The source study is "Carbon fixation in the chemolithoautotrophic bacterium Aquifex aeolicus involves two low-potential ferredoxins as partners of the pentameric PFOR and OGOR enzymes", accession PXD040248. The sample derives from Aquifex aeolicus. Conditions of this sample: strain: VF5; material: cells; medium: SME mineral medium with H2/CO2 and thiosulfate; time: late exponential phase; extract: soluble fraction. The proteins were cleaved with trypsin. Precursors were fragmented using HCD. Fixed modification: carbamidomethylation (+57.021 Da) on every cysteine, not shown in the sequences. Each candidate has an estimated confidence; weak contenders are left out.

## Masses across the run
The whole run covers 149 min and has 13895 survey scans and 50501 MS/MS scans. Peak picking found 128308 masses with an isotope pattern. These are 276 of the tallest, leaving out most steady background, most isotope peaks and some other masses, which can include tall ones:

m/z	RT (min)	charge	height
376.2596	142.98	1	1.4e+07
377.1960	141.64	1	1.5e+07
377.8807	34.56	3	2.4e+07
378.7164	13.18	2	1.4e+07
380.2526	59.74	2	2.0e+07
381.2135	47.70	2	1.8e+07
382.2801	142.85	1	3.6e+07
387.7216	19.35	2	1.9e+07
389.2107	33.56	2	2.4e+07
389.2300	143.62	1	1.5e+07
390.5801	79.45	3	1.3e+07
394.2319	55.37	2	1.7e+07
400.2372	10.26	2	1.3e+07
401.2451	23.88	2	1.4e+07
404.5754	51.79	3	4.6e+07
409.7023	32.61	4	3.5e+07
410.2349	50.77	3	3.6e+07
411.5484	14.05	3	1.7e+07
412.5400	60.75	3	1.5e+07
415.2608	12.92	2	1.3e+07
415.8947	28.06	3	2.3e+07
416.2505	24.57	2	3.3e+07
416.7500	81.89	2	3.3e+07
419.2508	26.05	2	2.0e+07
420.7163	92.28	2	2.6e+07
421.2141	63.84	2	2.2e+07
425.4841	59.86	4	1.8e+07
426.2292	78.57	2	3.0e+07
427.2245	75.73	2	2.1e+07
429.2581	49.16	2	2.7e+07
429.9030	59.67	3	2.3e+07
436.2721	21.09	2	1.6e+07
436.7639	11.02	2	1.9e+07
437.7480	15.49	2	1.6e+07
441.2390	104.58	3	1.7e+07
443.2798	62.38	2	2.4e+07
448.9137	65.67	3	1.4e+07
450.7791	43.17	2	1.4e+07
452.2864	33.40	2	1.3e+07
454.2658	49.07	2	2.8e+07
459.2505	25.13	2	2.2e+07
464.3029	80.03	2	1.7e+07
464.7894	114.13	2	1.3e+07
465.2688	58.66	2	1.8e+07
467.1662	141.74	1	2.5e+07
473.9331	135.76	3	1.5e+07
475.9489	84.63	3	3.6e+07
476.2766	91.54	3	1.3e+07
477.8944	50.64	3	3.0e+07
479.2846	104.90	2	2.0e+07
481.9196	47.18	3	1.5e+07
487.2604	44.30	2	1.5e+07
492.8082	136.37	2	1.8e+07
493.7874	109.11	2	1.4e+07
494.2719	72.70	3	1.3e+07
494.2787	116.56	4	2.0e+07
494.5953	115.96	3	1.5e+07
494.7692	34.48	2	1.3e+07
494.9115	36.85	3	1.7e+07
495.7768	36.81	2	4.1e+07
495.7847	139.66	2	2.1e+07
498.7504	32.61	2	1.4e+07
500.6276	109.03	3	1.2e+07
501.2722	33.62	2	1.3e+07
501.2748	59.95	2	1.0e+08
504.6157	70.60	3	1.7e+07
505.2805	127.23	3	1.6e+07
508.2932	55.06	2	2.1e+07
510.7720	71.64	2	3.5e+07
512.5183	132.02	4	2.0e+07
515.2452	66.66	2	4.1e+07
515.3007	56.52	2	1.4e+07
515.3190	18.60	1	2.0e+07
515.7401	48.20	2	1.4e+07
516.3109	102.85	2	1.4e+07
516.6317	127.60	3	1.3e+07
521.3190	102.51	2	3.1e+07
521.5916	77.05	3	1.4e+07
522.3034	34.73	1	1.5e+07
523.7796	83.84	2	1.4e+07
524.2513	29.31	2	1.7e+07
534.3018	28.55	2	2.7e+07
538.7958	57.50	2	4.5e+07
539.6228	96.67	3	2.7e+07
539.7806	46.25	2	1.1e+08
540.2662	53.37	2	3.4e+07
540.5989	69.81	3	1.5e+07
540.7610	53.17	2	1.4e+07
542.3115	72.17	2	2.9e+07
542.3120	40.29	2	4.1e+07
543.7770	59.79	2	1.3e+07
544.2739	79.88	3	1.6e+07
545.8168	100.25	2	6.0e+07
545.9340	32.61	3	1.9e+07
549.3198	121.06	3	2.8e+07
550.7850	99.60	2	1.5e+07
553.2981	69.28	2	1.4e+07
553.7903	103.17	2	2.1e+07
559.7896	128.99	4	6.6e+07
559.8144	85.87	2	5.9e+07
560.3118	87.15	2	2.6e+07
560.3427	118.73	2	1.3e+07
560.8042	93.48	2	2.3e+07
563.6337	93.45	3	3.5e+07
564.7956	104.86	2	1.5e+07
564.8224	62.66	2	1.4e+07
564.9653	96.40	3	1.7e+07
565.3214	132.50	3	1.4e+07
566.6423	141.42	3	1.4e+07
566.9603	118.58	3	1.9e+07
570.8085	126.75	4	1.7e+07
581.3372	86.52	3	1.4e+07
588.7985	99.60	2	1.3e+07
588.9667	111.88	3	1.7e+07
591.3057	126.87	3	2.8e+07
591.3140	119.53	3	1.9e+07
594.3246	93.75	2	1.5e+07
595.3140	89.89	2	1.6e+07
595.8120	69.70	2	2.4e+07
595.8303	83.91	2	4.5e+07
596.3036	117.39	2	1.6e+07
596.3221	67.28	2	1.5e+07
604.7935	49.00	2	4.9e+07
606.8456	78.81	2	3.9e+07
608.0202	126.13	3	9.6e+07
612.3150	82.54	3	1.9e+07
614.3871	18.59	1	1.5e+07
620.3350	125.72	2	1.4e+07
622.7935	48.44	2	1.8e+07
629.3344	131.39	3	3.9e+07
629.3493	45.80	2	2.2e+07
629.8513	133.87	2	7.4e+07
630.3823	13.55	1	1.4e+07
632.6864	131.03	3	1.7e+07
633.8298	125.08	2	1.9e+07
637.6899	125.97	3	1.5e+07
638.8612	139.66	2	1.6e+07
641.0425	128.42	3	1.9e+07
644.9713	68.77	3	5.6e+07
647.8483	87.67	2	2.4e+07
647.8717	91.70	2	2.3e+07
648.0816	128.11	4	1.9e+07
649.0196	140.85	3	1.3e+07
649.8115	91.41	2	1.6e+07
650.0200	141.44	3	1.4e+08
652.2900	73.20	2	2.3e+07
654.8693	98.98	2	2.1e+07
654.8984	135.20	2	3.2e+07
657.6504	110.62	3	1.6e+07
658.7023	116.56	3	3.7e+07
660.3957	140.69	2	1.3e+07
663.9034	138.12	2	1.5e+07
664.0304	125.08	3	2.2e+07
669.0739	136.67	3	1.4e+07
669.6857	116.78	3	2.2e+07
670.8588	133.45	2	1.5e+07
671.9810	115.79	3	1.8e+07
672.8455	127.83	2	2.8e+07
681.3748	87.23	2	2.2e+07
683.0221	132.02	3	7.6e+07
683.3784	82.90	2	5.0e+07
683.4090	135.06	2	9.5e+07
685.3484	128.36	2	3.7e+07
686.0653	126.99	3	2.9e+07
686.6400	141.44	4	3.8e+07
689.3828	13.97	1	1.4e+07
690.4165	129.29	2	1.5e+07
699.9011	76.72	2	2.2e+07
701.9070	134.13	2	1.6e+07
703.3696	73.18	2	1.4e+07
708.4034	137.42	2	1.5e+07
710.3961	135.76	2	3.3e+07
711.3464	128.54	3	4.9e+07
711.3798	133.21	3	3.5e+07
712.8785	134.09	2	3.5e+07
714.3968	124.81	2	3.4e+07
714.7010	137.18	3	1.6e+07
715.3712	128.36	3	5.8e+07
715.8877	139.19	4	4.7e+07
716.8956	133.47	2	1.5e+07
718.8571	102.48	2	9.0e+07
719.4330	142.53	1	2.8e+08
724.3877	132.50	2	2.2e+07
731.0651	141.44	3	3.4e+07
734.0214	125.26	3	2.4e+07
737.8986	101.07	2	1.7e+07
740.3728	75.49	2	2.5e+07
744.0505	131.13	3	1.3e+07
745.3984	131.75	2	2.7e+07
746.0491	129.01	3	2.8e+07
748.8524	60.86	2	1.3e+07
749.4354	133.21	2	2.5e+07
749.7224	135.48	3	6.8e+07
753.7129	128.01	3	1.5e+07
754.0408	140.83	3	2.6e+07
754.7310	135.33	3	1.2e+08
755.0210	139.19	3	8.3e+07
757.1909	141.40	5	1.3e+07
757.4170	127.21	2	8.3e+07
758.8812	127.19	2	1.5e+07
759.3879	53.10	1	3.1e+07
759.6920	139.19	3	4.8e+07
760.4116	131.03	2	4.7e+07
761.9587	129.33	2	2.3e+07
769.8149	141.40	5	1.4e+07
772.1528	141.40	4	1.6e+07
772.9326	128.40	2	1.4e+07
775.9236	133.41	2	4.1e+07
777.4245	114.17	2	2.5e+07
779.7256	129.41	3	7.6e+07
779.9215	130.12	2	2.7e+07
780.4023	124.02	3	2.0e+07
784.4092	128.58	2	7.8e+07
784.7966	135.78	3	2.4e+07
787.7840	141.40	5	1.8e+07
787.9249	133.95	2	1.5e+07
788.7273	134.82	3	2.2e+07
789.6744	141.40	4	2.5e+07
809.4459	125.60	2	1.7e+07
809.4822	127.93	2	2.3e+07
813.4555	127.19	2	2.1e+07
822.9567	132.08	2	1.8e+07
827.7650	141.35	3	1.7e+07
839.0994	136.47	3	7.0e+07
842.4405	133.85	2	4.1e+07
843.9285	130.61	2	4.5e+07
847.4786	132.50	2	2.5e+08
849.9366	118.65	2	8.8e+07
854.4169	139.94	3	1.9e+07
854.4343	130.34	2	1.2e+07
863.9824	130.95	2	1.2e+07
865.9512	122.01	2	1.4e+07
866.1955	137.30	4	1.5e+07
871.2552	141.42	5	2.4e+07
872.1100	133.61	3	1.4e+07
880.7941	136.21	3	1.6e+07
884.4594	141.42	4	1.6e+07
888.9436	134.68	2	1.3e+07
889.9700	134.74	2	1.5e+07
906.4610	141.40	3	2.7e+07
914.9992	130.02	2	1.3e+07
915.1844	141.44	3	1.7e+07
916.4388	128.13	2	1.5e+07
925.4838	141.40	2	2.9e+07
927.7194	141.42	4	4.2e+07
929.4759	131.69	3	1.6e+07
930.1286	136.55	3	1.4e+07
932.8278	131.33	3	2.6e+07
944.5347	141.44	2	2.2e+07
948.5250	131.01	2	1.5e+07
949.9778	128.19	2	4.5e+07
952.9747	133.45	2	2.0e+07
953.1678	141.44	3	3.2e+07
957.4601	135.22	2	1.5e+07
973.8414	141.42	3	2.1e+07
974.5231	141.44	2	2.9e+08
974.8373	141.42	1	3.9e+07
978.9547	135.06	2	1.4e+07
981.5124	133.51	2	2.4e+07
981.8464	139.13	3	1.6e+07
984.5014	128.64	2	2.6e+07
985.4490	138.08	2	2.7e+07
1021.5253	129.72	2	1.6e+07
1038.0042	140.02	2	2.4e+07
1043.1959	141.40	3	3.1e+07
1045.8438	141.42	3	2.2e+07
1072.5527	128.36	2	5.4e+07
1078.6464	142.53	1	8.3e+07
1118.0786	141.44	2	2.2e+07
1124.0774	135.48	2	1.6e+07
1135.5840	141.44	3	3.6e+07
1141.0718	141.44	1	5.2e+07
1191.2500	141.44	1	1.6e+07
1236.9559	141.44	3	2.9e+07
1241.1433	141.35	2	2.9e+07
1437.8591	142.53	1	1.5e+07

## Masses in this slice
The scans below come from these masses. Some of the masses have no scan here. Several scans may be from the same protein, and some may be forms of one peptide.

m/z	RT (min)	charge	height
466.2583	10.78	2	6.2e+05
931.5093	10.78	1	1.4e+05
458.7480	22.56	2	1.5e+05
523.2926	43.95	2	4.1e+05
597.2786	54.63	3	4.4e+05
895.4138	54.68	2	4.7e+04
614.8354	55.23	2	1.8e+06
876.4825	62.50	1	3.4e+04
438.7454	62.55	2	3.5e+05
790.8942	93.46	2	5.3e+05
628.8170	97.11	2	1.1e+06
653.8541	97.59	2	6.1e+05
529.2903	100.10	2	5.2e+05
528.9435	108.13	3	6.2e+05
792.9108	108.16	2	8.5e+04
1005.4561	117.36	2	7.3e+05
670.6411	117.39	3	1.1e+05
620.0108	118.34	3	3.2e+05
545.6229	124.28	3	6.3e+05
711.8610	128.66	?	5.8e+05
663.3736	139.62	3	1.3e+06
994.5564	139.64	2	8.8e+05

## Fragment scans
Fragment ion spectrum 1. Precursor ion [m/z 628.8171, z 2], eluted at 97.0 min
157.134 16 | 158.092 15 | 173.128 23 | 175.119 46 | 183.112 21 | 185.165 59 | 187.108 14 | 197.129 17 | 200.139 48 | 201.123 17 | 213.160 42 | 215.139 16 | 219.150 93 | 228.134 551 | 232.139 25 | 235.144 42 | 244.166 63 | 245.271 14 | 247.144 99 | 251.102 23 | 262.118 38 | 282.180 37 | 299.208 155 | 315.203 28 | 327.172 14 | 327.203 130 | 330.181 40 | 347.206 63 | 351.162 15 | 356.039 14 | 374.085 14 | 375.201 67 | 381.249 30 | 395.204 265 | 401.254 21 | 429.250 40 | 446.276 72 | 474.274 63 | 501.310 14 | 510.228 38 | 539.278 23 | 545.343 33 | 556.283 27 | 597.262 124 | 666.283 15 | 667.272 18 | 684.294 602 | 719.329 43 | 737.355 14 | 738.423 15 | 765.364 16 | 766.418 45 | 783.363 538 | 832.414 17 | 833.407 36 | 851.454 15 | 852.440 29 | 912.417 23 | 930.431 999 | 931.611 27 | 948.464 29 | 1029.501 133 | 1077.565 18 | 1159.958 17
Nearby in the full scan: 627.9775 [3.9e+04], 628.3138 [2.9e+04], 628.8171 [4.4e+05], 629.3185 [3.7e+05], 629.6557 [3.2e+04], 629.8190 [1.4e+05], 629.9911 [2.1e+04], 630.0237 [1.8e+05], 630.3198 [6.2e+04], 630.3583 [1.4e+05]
Peak annotations: 158.092 (y1-NH3), 175.119 (y1), 185.165 (LV-CO internal), 187.108 (VS internal), 200.139 (a3), 213.160 (LV internal), 219.150 (VF-CO internal), 228.134 (b3), 232.139 (y2), 247.144 (VF internal), 299.208 (a4), 327.203 (b4), 395.204 (y3), 446.276 (a5), 474.274 (b5), 510.228 (y4), 597.262 (y5), 666.283 (y6-H2O), 667.272 (y6-NH3), 684.294 (y6), 783.363 (y7), 912.417 (y8-H2O), 930.431 (y8), 1029.501 (y9)
Ranking:
- GGLVFVSSDYGR (very strong)
Source protein: Reverse gyrase 1 (rgy1, O67037)

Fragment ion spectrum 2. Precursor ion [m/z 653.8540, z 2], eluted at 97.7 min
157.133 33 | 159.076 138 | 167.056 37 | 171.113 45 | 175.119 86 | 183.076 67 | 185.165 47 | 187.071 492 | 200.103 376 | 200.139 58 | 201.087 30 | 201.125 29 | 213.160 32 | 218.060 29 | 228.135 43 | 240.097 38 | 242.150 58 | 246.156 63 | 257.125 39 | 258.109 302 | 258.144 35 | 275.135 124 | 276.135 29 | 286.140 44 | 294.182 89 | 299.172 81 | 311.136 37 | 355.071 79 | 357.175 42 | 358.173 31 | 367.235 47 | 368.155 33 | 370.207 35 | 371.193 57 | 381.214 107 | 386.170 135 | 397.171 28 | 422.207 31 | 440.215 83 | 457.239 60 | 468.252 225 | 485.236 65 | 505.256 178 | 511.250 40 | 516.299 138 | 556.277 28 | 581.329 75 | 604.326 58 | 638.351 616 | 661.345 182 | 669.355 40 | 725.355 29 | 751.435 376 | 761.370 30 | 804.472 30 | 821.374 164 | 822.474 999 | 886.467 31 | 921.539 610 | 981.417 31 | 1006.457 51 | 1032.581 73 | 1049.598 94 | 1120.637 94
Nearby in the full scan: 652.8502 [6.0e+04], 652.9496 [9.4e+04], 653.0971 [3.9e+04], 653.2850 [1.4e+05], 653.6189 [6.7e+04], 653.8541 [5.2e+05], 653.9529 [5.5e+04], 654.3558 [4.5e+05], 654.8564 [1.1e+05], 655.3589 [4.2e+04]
Peak annotations: 159.076 (a2), 171.113 (VA internal), 183.076 (EA-H2O internal), 187.071 (b2), 200.103 (AQ internal), 200.139 (QV-CO internal), 201.087 (EA internal), 201.125 (IS internal), 228.135 (QV internal), 240.097 (b3-H2O), 242.150 (AIG internal), 258.109 (b3), 258.144 (GIS internal), 294.182 (y2), 299.172 (AQV internal), 358.173 (a4), 368.155 (b4-H2O), 370.207 (AQVA internal), 381.214 (y3), 386.170 (b4), 457.239 (a5), 485.236 (b5), 516.299 (y10-H2O^2), 556.277 (b6), 581.329 (y5), 638.351 (y6), 669.355 (b7), 751.435 (y7), 822.474 (y8), 921.539 (y9), 1032.581 (y10-NH3), 1049.598 (y10), 1120.637 (y11)
Ranking:
- GEAQVAIGISSFK (very strong)
Source protein: Reverse gyrase 1 (rgy1, O67037)

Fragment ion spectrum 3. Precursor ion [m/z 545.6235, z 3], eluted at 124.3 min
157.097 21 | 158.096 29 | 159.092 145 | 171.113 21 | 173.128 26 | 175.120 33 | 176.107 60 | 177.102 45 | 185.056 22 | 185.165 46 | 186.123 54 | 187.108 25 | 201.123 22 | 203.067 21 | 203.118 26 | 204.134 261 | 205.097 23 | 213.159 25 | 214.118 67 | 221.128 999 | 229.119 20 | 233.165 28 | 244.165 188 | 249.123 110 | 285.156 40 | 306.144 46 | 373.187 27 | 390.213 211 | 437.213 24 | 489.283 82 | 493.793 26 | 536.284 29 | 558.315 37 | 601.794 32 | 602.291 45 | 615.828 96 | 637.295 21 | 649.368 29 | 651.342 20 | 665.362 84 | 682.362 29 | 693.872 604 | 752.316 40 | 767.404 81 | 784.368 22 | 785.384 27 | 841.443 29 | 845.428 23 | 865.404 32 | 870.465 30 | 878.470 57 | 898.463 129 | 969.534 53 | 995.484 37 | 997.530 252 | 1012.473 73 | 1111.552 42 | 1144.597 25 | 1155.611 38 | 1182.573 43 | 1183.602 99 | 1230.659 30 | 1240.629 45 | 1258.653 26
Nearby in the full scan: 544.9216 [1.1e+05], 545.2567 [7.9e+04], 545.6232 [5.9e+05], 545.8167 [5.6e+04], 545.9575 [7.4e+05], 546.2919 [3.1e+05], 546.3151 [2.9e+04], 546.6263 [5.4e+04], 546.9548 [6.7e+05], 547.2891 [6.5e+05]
Peak annotations: 157.097 (GV internal), 159.092 (W immonium), 177.102 (FG-CO internal), 185.165 (IV-CO internal), 186.123 (y2-H2O), 187.108 (y2-NH3), 204.134 (y2), 205.097 (FG internal), 213.159 (IV internal), 221.128 (a2), 249.123 (b2), 306.144 (b3), 373.187 (y3-NH3), 390.213 (y3), 489.283 (y4), 493.793 (y8^2), 558.315 (y9^2), 615.828 (y10^2), 665.362 (y11^2), 693.872 (y12^2), 767.404 (y13^2), 1230.659 (y10)
Ranking:
- TFGVDEDRLIVWGK (very strong)
Source protein: Reverse gyrase 1 (rgy1, O67037)

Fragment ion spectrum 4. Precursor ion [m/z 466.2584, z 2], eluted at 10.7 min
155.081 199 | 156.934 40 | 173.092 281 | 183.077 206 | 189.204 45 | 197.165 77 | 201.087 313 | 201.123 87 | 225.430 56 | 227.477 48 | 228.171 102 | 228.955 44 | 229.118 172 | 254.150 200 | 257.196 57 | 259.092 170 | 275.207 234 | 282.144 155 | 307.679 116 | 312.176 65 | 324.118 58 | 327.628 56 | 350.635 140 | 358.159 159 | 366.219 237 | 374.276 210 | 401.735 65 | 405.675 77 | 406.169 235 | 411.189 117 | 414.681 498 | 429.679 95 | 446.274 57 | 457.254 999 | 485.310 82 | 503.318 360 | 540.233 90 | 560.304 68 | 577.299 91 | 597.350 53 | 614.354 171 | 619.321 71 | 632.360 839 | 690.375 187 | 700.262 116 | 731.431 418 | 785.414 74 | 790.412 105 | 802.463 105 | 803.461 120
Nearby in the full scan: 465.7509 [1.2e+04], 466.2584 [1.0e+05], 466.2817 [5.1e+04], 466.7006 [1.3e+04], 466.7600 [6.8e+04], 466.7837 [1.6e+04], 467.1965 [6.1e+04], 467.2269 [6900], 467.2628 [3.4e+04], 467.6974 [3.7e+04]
Peak annotations: 173.092 (a2), 183.077 (b2-H2O), 201.087 (b2), 201.123 (VE-CO internal), 228.171 (VK internal), 229.118 (VE internal), 257.196 (y2-H2O), 259.092 (EE internal), 275.207 (y2), 282.144 (b3-H2O), 307.679 (y5-H2O^2), 358.159 (VEE internal), 366.219 (y6^2), 374.276 (y3), 401.735 (y7^2), 411.189 (b4-H2O), 457.254 (p-H2O^2), 485.310 (y4-H2O), 503.318 (y4), 540.233 (b5-H2O), 614.354 (y5-H2O), 632.360 (y5), 731.431 (y6), 785.414 (b7), 802.463 (y7)
Ranking:
- EAVEEVKK (very strong)
Source protein: Reverse gyrase 1 (rgy1, O67037)

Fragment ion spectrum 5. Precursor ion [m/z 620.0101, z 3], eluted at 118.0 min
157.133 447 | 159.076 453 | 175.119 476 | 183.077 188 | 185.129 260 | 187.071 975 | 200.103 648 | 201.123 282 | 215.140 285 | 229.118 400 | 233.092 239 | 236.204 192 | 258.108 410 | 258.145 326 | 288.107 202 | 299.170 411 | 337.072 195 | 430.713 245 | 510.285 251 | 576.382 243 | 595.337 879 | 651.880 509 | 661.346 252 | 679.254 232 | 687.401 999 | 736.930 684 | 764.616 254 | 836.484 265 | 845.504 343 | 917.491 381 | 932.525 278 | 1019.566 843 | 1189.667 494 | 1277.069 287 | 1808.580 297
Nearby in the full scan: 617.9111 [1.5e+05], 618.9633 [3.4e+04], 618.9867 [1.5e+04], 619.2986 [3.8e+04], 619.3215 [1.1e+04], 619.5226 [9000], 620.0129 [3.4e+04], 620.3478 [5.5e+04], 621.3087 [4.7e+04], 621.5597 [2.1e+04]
Against scan 2, this peptide measures about 551.32 Da heavier. Shared peaks include scan 2's b2 and b3. Shifted by that mass: scan 2's y2 to 845.504 (y7 here), y3 to 932.525 (y8 here), y6 to 1189.667 (y11 here).
Peak annotations: 157.133 (AI-CO internal), 159.076 (a2), 175.119 (y1), 185.129 (AI internal), 187.071 (b2), 200.103 (AQ internal), 201.123 (IS internal), 258.108 (b3), 258.145 (GIS internal), 299.170 (AQV internal), 510.285 (y9^2), 595.337 (y11^2), 651.880 (y12^2), 687.401 (y13^2), 736.930 (y14^2), 836.484 (y16^2), 845.504 (y7), 932.525 (y8), 1019.566 (y9), 1189.667 (y11)
Ranking:
- GEAQVAIGISSFKNPLAR (very strong)
Source protein: Reverse gyrase 1 (rgy1, O67037)

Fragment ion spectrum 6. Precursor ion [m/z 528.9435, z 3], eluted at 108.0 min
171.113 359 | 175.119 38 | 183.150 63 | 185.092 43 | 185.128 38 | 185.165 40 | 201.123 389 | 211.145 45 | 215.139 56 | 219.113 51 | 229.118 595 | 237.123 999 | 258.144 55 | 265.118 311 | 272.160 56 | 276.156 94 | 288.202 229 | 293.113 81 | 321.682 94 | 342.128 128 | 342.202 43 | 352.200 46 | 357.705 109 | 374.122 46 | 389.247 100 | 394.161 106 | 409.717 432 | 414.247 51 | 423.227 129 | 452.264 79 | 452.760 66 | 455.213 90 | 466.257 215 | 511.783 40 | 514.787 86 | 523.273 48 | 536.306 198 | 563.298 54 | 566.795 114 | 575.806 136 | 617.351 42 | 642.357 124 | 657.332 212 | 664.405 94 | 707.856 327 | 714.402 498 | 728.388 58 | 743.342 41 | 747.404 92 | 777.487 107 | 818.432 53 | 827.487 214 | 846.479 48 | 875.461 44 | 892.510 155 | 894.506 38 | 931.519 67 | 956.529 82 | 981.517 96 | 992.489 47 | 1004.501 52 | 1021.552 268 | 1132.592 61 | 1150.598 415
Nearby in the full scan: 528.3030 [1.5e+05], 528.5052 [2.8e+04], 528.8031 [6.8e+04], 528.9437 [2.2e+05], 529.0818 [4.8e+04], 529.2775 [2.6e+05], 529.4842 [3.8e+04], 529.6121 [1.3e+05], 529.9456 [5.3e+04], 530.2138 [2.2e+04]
Peak annotations: 171.113 (b2), 258.144 (y2-H2O), 272.160 (b3), 276.156 (y2), 374.122 (EED internal), 389.247 (y6^2), 394.161 (TYE internal), 423.227 (y3), 523.273 (p-NH3^3), 536.306 (y4), 566.795 (y9-H2O^2), 575.806 (y9^2), 657.332 (y10^2), 664.405 (y5), 707.856 (y11^2), 777.487 (y6), 892.510 (y7), 1021.552 (y8), 1132.592 (y9-H2O), 1150.598 (y9)
Ranking:
- AVTYEEDLKLFEK (very strong)
Source protein: Reverse gyrase 1 (rgy1, O67037)
Likely co-fragmented peptide: VELPEDILK/2 at m/z 528.30, with 229.118 (b2), 342.202 (b3), 617.351 (y5), 714.402 (y6), 827.487 (y7), 956.529 (y8)

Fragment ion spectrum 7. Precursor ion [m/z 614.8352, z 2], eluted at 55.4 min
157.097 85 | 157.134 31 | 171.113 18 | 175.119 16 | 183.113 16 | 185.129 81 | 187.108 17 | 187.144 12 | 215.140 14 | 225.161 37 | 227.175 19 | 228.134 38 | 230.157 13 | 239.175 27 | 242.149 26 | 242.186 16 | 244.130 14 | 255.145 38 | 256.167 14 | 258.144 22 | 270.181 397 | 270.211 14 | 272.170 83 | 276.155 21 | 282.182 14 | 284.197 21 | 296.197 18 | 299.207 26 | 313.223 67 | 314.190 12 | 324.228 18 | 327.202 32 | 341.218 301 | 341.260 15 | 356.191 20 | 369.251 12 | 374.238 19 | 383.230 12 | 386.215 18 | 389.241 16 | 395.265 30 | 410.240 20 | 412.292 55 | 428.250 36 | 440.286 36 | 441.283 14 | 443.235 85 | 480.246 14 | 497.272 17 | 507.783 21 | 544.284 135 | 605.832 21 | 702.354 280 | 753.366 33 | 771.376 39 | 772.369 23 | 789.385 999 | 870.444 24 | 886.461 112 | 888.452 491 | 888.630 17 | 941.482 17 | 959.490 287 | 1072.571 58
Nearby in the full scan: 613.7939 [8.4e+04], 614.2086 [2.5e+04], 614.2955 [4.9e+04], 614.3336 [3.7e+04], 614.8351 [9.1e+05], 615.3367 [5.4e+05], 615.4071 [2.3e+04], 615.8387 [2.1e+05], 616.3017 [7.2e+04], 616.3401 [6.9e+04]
Peak annotations: 157.097 (b2), 157.134 (LA-CO internal), 171.113 (AV internal), 175.119 (y1), 185.129 (LA internal), 187.108 (VS internal), 242.186 (a3), 255.145 (y2-NH3), 258.144 (AVS internal), 270.181 (b3), 272.170 (y2), 284.197 (VLA internal), 313.223 (a4), 341.218 (b4), 386.215 (y3), 412.292 (a5), 440.286 (b5), 443.235 (y4), 480.246 (y10^2), 544.284 (y5), 605.832 (p-H2O^2), 702.354 (y7), 771.376 (y8-H2O), 789.385 (y8), 870.444 (y9-H2O), 888.452 (y9), 941.482 (y10-H2O), 959.490 (y10), 1072.571 (y11)
Ranking:
- GVLAVSSATGNPR (very strong)
Source protein: Reverse gyrase 1 (rgy1, O67037)

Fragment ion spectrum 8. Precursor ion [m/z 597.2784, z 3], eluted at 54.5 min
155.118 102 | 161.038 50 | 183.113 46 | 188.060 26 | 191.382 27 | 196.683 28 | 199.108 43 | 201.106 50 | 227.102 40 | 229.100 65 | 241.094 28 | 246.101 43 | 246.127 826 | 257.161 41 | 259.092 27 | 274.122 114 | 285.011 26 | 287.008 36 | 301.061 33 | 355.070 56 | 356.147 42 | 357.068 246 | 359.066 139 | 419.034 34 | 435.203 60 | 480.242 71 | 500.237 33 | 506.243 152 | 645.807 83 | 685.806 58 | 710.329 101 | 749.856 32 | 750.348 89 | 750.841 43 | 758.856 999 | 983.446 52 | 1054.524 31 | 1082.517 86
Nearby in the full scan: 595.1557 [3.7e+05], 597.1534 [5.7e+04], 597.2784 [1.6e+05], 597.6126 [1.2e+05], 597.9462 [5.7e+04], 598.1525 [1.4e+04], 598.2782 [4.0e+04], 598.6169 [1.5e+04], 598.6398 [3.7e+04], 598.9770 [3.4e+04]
Peak annotations: 199.108 (PE-CO internal), 227.102 (PE internal), 246.127 (a2), 257.161 (y2-H2O), 259.092 (EE internal), 274.122 (b2), 356.147 (PEE internal), 435.203 (y3), 506.243 (y12^3), 645.807 (y10^2), 710.329 (y11^2), 749.856 (y12-H2O^2), 750.348 (y12-NH3^2), 758.856 (y12^2)
Ranking:
- CLPEEVNREEVCQK (strong)
Source protein: Reverse gyrase 1 (rgy1, O67037)

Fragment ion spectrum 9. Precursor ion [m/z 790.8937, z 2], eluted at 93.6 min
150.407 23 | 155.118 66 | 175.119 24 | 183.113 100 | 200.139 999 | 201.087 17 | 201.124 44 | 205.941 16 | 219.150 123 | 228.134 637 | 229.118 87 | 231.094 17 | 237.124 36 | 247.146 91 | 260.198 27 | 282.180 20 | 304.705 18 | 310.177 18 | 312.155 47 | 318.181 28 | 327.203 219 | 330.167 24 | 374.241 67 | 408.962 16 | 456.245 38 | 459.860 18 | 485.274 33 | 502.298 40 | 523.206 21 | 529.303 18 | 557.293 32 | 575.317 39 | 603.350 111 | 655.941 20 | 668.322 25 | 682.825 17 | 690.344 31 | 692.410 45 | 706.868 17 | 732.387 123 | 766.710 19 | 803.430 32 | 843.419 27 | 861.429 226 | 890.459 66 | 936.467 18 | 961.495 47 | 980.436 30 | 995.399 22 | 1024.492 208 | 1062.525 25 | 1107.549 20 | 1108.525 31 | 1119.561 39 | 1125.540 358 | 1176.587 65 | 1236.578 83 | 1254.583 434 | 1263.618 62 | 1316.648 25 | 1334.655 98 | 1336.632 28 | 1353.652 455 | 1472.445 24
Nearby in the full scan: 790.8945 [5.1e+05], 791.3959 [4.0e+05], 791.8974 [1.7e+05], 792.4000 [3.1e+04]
Peak annotations: 200.139 (a2), 201.124 (VE-CO internal), 228.134 (b2), 229.118 (VE internal), 260.198 (y2), 310.177 (b3-NH3), 312.155 (VET-H2O internal), 327.203 (b3), 330.167 (VET internal), 374.241 (y3), 456.245 (b4), 485.274 (y4-NH3), 502.298 (y4), 523.206 (ETYE internal), 557.293 (b5), 603.350 (y5), 668.322 (y11-H2O^2), 732.387 (y6), 843.419 (y7-H2O), 861.429 (y7), 1024.492 (y8), 1108.525 (y9-NH3), 1125.540 (y9), 1236.578 (y10-H2O), 1254.583 (y10), 1336.632 (y11-NH3), 1353.652 (y11)
Ranking:
- NIVETYEETQNLK (very strong)
Source protein: Reverse gyrase 1 (rgy1, O67037)
Likely co-fragmented peptide: FVASGGTASLDSAIER/2 at m/z 790.90, with 175.119 (y1), 247.146 (b2), 318.181 (b3), 575.317 (y5), 690.344 (y6), 803.430 (y7), 890.459 (y8), 961.495 (y9), 1119.561 (y11), 1176.587 (y12), 1263.618 (y13), 1334.655 (y14)

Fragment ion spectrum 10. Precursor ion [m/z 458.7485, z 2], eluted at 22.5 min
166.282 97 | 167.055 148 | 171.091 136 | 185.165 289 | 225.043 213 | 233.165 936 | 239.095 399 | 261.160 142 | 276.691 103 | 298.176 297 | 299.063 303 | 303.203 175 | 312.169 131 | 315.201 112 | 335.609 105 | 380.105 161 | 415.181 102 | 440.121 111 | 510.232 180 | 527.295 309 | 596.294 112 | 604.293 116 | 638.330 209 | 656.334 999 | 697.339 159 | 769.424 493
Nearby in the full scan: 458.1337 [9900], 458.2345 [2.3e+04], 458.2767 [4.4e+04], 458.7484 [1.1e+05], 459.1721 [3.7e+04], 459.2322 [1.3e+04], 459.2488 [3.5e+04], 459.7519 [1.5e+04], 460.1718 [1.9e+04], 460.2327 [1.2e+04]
Peak annotations: 233.165 (a2), 261.160 (b2), 303.203 (y3), 527.295 (y5), 638.330 (y6-H2O), 656.334 (y6), 769.424 (y7)
Ranking:
- FLESHGVK (very strong)
Source protein: Reverse gyrase 1 (rgy1, O67037)

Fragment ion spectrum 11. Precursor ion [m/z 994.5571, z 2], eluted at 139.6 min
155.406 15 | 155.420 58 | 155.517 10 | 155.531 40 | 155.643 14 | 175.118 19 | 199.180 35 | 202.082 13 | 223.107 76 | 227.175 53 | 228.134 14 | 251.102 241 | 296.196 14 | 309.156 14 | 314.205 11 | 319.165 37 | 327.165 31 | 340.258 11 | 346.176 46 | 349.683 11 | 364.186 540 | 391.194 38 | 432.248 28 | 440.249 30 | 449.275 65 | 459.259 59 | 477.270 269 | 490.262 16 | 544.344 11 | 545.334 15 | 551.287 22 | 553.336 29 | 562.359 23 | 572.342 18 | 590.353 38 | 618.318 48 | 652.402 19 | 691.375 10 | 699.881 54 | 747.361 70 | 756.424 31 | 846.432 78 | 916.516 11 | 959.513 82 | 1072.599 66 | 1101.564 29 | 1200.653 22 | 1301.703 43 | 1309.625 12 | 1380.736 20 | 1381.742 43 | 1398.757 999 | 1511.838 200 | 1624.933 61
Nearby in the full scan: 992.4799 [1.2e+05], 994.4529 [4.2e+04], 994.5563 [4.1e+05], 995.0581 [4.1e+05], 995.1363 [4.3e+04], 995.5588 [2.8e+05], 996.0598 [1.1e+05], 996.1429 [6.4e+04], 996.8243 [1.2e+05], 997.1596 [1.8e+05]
Peak annotations: 175.118 (y1), 199.180 (II-CO internal), 223.107 (a2), 227.175 (II internal), 228.134 (QV internal), 251.102 (b2), 309.156 (PTQ-H2O internal), 327.165 (PTQ internal), 340.258 (IIL internal), 346.176 (b3-H2O), 364.186 (b3), 391.194 (y3), 440.249 (LPTQ internal), 449.275 (a4), 459.259 (b4-H2O), 477.270 (b4), 490.262 (y4), 553.336 (PTQLL internal), 562.359 (a5), 572.342 (b5-H2O), 590.353 (b5), 618.318 (y5), 652.402 (PTQLLV internal), 691.375 (y12-NH3^2), 699.881 (y12^2), 747.361 (y6), 756.424 (y13^2), 846.432 (y7), 916.516 (b8), 959.513 (y8), 1072.599 (y9), 1200.653 (y10), 1301.703 (y11), 1380.736 (y12-H2O), 1381.742 (y12-NH3), 1398.757 (y12), 1511.838 (y13), 1624.933 (y14)
Ranking:
- SYIILPTQLLVEQVSER (very strong)
Source protein: Reverse gyrase 1 (rgy1, O67037)

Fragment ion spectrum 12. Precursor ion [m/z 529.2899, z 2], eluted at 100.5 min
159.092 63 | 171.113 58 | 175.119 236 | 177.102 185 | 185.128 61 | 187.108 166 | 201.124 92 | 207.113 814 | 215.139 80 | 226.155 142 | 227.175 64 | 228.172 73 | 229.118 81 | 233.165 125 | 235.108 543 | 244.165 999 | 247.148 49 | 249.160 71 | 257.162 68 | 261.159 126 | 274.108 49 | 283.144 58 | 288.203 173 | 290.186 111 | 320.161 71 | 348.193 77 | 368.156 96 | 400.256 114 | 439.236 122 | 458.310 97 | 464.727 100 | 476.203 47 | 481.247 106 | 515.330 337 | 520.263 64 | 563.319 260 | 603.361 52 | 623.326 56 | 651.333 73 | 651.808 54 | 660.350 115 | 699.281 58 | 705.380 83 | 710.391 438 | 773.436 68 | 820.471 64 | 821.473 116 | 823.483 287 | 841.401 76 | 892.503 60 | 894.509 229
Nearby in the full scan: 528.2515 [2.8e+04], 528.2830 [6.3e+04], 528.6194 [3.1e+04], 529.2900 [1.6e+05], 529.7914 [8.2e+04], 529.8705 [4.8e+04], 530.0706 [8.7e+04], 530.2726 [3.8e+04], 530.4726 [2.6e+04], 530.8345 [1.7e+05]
Peak annotations: 185.128 (AI internal), 207.113 (a2), 226.155 (y2-H2O), 233.165 (IF-CO internal), 235.108 (b2), 244.165 (y2), 261.159 (IF internal), 320.161 (YGV internal), 348.193 (b3), 400.256 (y4), 481.247 (IFYG internal), 563.319 (y5), 710.391 (y6), 894.509 (y8)
Ranking:
- YAIFYGVPK (strong)
Source protein: Reverse gyrase 1 (rgy1, O67037)

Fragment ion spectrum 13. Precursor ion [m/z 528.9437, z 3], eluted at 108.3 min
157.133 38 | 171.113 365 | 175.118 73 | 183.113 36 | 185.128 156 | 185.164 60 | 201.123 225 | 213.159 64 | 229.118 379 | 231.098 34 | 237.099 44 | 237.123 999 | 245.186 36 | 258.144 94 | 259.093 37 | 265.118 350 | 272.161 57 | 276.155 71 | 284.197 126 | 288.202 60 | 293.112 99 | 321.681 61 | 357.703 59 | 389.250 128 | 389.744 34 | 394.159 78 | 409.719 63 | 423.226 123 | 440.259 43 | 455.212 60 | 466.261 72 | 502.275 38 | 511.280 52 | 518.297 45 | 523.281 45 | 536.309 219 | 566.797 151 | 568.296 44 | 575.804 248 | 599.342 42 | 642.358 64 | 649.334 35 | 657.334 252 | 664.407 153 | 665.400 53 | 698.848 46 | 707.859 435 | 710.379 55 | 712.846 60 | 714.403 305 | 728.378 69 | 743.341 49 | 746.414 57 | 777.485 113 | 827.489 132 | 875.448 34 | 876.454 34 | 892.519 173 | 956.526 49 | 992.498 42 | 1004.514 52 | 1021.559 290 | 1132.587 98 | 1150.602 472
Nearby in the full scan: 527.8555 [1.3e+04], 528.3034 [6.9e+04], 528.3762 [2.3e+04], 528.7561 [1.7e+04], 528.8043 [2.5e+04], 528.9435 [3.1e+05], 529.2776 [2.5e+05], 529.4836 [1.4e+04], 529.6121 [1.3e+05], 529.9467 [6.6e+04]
Same precursor as scan 6 and at about the same time. Shared peaks include scan 6's y6, y6^2, y7, y8, y9, y9^2, y10^2 and y11^2.
Peak annotations: 171.113 (b2), 183.113 (VT-H2O internal), 201.123 (VT internal), 229.118 (DL internal), 231.098 (EE-CO internal), 237.123 (TY-CO internal), 258.144 (y2-H2O), 259.093 (EE internal), 265.118 (TY internal), 272.161 (b3), 276.155 (y2), 293.112 (YE internal), 389.250 (y6^2), 394.159 (TYE internal), 423.226 (y3), 502.275 (y8-H2O^2), 511.280 (y8^2), 518.297 (y4-H2O), 536.309 (y4), 566.797 (y9-H2O^2), 575.804 (y9^2), 657.334 (y10^2), 664.407 (y5), 698.848 (y11-H2O^2), 707.859 (y11^2), 777.485 (y6), 892.519 (y7), 1021.559 (y8), 1132.587 (y9-H2O), 1150.602 (y9)
Ranking:
- AVTYEEDLKLFEK (very strong)
Source protein: Reverse gyrase 1 (rgy1, O67037)

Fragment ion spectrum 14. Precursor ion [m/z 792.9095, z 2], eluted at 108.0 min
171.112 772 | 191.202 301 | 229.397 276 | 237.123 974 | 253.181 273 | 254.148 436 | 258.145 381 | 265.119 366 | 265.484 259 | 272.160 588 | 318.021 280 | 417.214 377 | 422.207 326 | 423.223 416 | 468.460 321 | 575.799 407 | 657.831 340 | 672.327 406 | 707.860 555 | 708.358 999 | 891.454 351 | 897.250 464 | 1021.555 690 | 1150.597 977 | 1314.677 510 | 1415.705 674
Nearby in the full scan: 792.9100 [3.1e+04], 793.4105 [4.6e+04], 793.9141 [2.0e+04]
The same neutral mass as scan 6, at another charge and at about the same time. Shared peaks include that scan's b2, b3, y3, y8, y9, y9^2 and y11^2.
Peak annotations: 171.112 (b2), 237.123 (TY-CO internal), 254.148 (b3-H2O), 258.145 (y2-H2O), 265.119 (TY internal), 272.160 (b3), 417.214 (b4-H2O), 423.223 (y3), 575.799 (y9^2), 707.860 (y11^2), 1021.555 (y8), 1150.597 (y9)
Ranking:
- AVTYEEDLKLFEK (strong)
Source protein: Reverse gyrase 1 (rgy1, O67037)

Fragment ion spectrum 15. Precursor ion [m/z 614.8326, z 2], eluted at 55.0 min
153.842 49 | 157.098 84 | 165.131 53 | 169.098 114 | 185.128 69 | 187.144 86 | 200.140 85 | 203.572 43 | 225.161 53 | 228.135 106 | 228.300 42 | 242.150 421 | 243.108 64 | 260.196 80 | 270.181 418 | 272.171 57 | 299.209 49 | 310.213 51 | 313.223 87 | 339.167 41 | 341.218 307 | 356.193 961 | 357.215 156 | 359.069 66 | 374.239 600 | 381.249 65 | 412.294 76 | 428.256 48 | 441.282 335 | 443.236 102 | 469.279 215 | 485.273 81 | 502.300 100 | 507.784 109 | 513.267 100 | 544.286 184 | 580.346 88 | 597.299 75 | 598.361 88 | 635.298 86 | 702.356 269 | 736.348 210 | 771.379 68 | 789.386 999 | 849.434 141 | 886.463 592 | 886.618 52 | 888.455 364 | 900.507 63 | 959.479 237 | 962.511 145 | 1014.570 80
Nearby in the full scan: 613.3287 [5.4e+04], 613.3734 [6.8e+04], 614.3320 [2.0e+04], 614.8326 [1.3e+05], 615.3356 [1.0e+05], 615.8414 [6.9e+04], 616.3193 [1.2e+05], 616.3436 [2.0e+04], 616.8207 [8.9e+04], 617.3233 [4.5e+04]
The same precursor as scan 7 and at about the same time. Shared peaks include that scan's b3, b4, y2, y4, y5, y7, y8 and y9.
Peak annotations: 157.098 (b2), 270.181 (b3), 272.171 (y2), 313.223 (a4), 341.218 (b4), 443.236 (y4), 544.286 (y5), 702.356 (y7), 771.379 (y8-H2O), 789.386 (y8), 888.455 (y9)
Ranking:
- GVLAVSSATGNPR (strong)
Source protein: Reverse gyrase 1 (rgy1, O67037)

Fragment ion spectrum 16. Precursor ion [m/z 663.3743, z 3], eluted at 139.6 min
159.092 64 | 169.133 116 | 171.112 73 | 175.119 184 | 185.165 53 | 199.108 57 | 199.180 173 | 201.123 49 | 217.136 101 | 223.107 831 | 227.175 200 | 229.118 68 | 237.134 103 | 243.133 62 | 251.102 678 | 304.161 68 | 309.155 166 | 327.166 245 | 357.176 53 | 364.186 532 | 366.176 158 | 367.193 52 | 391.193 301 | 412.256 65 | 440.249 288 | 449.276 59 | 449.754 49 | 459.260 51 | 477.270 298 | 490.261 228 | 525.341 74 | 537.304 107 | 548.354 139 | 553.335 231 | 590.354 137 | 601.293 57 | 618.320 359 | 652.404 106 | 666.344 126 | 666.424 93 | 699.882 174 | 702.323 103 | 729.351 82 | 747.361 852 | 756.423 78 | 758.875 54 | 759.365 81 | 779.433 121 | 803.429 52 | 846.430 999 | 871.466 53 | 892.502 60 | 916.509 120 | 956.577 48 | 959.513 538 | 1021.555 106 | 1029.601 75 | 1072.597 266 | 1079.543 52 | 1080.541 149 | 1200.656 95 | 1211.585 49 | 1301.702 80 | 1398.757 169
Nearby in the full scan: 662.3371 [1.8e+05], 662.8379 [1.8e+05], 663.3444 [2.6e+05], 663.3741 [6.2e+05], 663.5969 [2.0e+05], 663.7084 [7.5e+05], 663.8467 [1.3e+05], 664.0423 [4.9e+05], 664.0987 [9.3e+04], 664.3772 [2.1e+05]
The same neutral mass as scan 11, at another charge and at about the same time. Recurring here: that scan's y7, y8, y9, y10, y11, y12, y12^2 and y13^2.
Peak annotations: 171.112 (PT-CO internal), 175.119 (y1), 199.108 (PT internal), 199.180 (II-CO internal), 201.123 (VE-CO internal), 223.107 (a2), 227.175 (II internal), 229.118 (VE internal), 251.102 (b2), 304.161 (y2), 309.155 (PTQ-H2O internal), 327.166 (PTQ internal), 357.176 (VEQ internal), 364.186 (b3), 391.193 (y3), 440.249 (LPTQ internal), 449.276 (a4), 459.260 (b4-H2O), 477.270 (b4), 490.261 (y4), 553.335 (PTQLL internal), 590.354 (b5), 601.293 (y5-NH3), 618.320 (y5), 652.404 (PTQLLV internal), 699.882 (y12^2), 729.351 (y6-H2O), 747.361 (y6), 756.423 (y13^2), 846.430 (y7), 916.509 (b8), 959.513 (y8), 1029.601 (b9), 1072.597 (y9), 1200.656 (y10), 1301.702 (y11), 1398.757 (y12)
Ranking:
- SYIILPTQLLVEQVSER (very strong)
Source protein: Reverse gyrase 1 (rgy1, O67037)

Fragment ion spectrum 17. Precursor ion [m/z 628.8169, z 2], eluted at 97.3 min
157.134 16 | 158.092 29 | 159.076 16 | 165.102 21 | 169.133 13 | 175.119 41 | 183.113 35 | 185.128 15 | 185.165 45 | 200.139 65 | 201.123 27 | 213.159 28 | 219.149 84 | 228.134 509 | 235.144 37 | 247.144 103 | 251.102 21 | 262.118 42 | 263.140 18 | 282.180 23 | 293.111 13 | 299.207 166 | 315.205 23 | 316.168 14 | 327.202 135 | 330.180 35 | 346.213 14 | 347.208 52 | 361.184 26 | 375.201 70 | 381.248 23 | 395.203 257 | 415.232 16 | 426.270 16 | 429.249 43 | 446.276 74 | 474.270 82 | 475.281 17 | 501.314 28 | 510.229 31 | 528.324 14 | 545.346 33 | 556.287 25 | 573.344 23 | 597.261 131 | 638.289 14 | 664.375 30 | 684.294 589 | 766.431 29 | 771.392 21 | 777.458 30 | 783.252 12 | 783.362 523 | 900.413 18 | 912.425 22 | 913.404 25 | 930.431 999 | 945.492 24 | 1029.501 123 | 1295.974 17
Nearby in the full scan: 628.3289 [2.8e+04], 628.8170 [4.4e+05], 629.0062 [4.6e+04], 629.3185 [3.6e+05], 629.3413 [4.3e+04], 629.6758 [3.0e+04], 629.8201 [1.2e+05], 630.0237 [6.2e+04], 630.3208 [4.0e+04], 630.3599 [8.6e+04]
Same precursor as scan 1 and at about the same time. Recurring here: that scan's y1, y3, y4, y5, y6, y7, y8 and y9.
Peak annotations: 158.092 (y1-NH3), 175.119 (y1), 185.165 (LV-CO internal), 200.139 (a3), 213.159 (LV internal), 219.149 (VF-CO internal), 228.134 (b3), 247.144 (VF internal), 299.207 (a4), 327.202 (b4), 346.213 (VFV internal), 395.203 (y3), 446.276 (a5), 474.270 (b5), 510.229 (y4), 545.346 (a6), 573.344 (b6), 597.261 (y5), 684.294 (y6), 783.362 (y7), 912.425 (y8-H2O), 913.404 (y8-NH3), 930.431 (y8), 1029.501 (y9)
Ranking:
- GGLVFVSSDYGR (very strong)
Source protein: Reverse gyrase 1 (rgy1, O67037)

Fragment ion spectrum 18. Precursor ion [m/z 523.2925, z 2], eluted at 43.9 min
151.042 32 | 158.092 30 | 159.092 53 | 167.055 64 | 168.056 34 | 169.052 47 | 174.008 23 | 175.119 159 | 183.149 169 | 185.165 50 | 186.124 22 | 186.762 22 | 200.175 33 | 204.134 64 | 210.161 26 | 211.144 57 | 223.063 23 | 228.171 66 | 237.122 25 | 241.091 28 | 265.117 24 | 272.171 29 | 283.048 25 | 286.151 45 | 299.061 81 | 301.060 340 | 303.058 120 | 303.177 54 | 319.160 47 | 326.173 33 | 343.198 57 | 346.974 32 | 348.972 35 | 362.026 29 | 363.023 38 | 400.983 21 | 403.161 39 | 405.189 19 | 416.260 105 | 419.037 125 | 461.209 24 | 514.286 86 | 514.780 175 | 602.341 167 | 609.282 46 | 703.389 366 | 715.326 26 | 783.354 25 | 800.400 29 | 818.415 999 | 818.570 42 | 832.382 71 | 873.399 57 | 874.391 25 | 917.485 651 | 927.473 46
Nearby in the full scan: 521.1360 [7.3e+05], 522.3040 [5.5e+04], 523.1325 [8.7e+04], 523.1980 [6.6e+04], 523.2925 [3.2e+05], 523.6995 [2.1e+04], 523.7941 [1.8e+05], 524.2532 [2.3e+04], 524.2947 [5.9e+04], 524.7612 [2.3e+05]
Peak annotations: 158.092 (y1-NH3), 159.092 (W immonium), 175.119 (y1), 200.175 (a2), 210.161 (b2-H2O), 211.144 (b2-NH3), 228.171 (b2), 286.151 (y2-NH3), 303.177 (y2), 326.173 (b3-NH3), 343.198 (b3), 403.161 (DTW internal), 416.260 (y3), 514.286 (p-H2O^2), 514.780 (p-NH3^2), 602.341 (y4), 703.389 (y5), 800.400 (y6-H2O), 818.415 (y6), 917.485 (y7)
Ranking:
- KVDTWIQR (very strong)
Source protein: Reverse gyrase 1 (rgy1, O67037)

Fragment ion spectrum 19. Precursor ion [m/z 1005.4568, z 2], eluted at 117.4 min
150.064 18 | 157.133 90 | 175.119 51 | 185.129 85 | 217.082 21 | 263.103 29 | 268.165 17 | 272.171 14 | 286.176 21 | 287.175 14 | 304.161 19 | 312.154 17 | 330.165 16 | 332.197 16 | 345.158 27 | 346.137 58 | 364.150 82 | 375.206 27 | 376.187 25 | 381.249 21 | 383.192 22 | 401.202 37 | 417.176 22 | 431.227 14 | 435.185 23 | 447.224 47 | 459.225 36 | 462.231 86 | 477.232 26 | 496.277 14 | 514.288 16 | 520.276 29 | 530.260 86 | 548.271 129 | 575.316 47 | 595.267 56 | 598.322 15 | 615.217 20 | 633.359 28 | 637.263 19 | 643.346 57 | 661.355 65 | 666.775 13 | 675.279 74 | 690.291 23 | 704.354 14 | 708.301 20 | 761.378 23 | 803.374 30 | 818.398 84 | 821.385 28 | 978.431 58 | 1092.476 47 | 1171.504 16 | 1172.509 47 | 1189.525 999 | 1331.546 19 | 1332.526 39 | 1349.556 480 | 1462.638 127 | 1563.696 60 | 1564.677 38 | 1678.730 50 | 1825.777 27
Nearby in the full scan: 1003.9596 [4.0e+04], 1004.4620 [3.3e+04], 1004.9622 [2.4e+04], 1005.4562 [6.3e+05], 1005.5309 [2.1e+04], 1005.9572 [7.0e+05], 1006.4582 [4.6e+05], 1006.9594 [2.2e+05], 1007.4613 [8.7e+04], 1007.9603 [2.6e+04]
Peak annotations: 157.133 (a2), 175.119 (y1), 185.129 (b2), 217.082 (DT internal), 263.103 (FD internal), 304.161 (y2), 312.154 (DTL-H2O internal), 330.165 (DTL internal), 332.197 (b3), 346.137 (FDT-H2O internal), 364.150 (FDT internal), 376.187 (IFD internal), 401.202 (EISA internal), 447.224 (b4), 462.231 (y4), 477.232 (IFDT internal), 520.276 (a5), 530.260 (b5-H2O), 548.271 (b5), 575.316 (y5), 595.267 (y11^2), 615.217 (PNCGGE internal), 633.359 (a6), 643.346 (b6-H2O), 661.355 (b6), 666.775 (y12-NH3^2), 675.279 (y12^2), 704.354 (y6), 761.378 (y7), 803.374 (b7-H2O), 818.398 (y8), 821.385 (b7), 978.431 (y9), 1092.476 (y10), 1171.504 (y11-H2O), 1172.509 (y11-NH3), 1189.525 (y11), 1331.546 (y12-H2O), 1332.526 (y12-NH3), 1349.556 (y12), 1462.638 (y13), 1563.696 (y14), 1678.730 (y15), 1825.777 (y16)
Ranking:
- AIFDTLCPNCGGEISAER (very strong)
Source protein: Reverse gyrase 1 (rgy1, O67037)

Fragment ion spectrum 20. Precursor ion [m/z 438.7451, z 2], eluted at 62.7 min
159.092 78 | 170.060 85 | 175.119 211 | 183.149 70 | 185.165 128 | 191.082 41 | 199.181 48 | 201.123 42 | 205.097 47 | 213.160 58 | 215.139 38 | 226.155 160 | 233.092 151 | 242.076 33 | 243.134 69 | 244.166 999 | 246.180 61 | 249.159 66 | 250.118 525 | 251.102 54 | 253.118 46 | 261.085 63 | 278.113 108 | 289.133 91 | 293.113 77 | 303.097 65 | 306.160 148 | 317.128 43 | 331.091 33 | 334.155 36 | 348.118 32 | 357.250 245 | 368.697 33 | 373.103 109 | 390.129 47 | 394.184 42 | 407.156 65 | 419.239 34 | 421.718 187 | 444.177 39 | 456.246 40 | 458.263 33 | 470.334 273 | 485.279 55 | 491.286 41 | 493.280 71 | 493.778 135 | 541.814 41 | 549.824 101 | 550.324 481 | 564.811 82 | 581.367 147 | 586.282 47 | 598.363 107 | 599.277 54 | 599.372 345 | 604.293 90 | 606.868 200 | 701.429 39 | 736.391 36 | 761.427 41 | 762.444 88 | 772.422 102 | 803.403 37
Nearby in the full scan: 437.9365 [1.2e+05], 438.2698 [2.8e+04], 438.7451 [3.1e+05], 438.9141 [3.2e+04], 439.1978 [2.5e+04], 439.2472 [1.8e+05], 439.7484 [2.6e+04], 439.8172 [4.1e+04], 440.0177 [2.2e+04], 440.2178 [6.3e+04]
Peak annotations: 215.139 (EI-CO internal), 226.155 (y2-H2O), 243.134 (EI internal), 244.166 (y2), 250.118 (a2), 261.085 (b2-NH3), 278.113 (b2), 293.113 (YE internal), 357.250 (y3), 390.129 (b3-NH3), 407.156 (b3), 470.334 (y4), 581.367 (y5-H2O), 599.372 (y5), 762.444 (y6)
Ranking:
- NYEILPK (very strong)
Source protein: Reverse gyrase 1 (rgy1, O67037)

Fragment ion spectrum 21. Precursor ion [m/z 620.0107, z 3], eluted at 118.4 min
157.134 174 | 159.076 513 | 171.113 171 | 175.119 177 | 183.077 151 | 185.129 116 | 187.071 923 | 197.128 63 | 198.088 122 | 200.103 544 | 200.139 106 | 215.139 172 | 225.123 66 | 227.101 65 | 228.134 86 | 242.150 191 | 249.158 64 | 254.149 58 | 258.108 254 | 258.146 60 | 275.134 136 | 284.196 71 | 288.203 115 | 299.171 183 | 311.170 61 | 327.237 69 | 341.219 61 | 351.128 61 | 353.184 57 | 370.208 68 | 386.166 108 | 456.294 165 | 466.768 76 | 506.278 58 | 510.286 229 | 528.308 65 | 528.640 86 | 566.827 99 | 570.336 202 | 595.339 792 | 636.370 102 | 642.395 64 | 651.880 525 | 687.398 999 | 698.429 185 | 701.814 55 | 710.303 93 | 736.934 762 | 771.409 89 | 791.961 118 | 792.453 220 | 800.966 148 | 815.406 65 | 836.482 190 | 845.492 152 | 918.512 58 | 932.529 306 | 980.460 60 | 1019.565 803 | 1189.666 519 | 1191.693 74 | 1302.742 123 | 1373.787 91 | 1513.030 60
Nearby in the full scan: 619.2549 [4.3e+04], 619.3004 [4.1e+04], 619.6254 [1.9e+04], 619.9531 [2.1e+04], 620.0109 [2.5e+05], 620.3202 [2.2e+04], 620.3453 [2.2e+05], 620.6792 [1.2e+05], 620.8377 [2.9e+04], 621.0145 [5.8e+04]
Same precursor as scan 5 and at about the same time. Recurring here: that scan's y9, y9^2, y11, y11^2, y12^2, y13^2, y14^2 and y16^2.
Peak annotations: 157.134 (AI-CO internal), 159.076 (a2), 171.113 (VA internal), 175.119 (y1), 185.129 (AI internal), 187.071 (b2), 200.103 (AQ internal), 200.139 (QV-CO internal), 228.134 (QV internal), 242.150 (AIG internal), 258.108 (b3), 258.146 (GIS internal), 284.196 (VAI internal), 299.171 (AQV internal), 341.219 (VAIG internal), 370.208 (AQVA internal), 386.166 (b4), 456.294 (y4), 466.768 (y8^2), 510.286 (y9^2), 566.827 (y10^2), 570.336 (y5), 595.339 (y11^2), 651.880 (y12^2), 687.398 (y13^2), 698.429 (y6), 736.934 (y14^2), 791.961 (y15-H2O^2), 792.453 (y15-NH3^2), 800.966 (y15^2), 836.482 (y16^2), 845.492 (y7), 932.529 (y8), 1019.565 (y9), 1189.666 (y11), 1302.742 (y12), 1373.787 (y13)
Ranking:
- GEAQVAIGISSFKNPLAR (very strong)
Source protein: Reverse gyrase 1 (rgy1, O67037)

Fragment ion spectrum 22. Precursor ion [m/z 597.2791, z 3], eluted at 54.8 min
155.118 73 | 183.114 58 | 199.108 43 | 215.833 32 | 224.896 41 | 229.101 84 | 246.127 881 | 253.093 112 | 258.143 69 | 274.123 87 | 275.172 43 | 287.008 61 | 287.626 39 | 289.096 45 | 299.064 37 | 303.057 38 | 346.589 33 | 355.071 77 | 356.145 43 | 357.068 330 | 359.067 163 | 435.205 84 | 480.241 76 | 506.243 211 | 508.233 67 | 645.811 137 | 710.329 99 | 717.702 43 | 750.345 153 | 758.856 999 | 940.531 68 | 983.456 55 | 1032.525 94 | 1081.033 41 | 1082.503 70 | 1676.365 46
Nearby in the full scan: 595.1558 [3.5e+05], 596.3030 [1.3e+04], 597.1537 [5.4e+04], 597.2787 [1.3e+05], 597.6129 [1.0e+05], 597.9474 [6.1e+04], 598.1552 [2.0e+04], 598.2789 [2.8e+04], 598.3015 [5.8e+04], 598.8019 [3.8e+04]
The same precursor as scan 8 and at about the same time. The peaks in common include scan 8's b2, y3, y10^2, y11^2, y12^2 and y12^3.
Peak annotations: 246.127 (a2), 258.143 (y2-NH3), 274.123 (b2), 275.172 (y2), 289.096 (CQ internal), 356.145 (PEE internal), 435.205 (y3), 506.243 (y12^3), 645.811 (y10^2), 710.329 (y11^2), 750.345 (y12-NH3^2), 758.856 (y12^2)
Ranking:
- CLPEEVNREEVCQK (strong)
Source protein: Reverse gyrase 1 (rgy1, O67037)

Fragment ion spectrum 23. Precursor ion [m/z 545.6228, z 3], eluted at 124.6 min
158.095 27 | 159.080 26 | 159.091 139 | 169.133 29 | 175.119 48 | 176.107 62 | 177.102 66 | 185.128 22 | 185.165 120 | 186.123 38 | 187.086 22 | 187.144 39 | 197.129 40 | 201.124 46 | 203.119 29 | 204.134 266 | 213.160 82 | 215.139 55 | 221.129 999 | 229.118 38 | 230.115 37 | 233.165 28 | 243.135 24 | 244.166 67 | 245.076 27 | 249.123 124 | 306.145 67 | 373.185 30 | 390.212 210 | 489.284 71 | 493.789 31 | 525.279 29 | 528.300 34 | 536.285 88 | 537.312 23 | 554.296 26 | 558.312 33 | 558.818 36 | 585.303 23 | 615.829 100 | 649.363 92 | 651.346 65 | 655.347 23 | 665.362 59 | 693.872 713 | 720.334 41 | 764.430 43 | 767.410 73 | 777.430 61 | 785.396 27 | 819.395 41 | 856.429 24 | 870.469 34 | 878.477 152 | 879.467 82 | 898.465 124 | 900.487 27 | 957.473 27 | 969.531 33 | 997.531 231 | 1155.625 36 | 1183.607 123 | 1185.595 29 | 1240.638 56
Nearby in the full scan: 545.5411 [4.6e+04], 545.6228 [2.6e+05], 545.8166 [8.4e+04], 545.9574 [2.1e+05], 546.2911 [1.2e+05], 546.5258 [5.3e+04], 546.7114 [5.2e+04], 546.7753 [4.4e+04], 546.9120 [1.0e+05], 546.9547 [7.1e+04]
Same precursor as scan 3 and at about the same time. The peaks in common include scan 3's y3, y4, y8^2, y9^2, y10^2, y11^2, y12^2 and y13^2.
Peak annotations: 159.091 (W immonium), 185.165 (IV-CO internal), 186.123 (y2-H2O), 204.134 (y2), 213.160 (IV internal), 221.129 (a2), 245.076 (DE internal), 249.123 (b2), 306.145 (b3), 373.185 (y3-NH3), 390.212 (y3), 489.284 (y4), 493.789 (y8^2), 558.312 (y9^2), 558.818 (y9^2+i), 615.829 (y10^2), 665.362 (y11^2), 693.872 (y12^2), 767.410 (y13^2)
Ranking:
- TFGVDEDRLIVWGK (very strong)
Source protein: Reverse gyrase 1 (rgy1, O67037)

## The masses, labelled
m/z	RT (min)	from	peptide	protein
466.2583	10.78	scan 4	EAVEEVKK	rgy1
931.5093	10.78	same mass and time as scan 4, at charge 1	EAVEEVKK	rgy1
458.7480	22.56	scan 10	FLESHGVK	rgy1
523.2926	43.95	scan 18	KVDTWIQR	rgy1
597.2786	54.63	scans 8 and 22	CLPEEVNREEVCQK	rgy1
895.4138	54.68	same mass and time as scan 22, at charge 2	CLPEEVNREEVCQK	rgy1
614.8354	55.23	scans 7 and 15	GVLAVSSATGNPR	rgy1
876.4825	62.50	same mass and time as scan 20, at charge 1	NYEILPK	rgy1
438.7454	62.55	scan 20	NYEILPK	rgy1
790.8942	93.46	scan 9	NIVETYEETQNLK	rgy1
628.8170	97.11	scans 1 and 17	GGLVFVSSDYGR	rgy1
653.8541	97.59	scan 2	GEAQVAIGISSFK	rgy1
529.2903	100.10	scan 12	YAIFYGVPK	rgy1
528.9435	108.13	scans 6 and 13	AVTYEEDLKLFEK	rgy1
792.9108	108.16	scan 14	AVTYEEDLKLFEK	rgy1
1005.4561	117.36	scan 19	AIFDTLCPNCGGEISAER	rgy1
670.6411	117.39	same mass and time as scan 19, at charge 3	AIFDTLCPNCGGEISAER	rgy1
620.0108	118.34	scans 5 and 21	GEAQVAIGISSFKNPLAR	rgy1
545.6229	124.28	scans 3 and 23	TFGVDEDRLIVWGK	rgy1
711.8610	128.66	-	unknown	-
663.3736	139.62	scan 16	SYIILPTQLLVEQVSER	rgy1
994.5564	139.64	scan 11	SYIILPTQLLVEQVSER	rgy1

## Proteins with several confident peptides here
- Scans 1, 2, 3, 4, 5, 6, 7, 8, 9, 10, 11, 12, 13, 14, 15, 16, 17, 18, 19, 20, 21, 22 and 23: 15 peptides of Reverse gyrase 1 (rgy1, O67037). These scans cover residues 4-21, 31-44, 120-136, 139-152, 183-189, 262-274, 298-310, 323-381, 391-399 and 436-443 of its 1146 residues.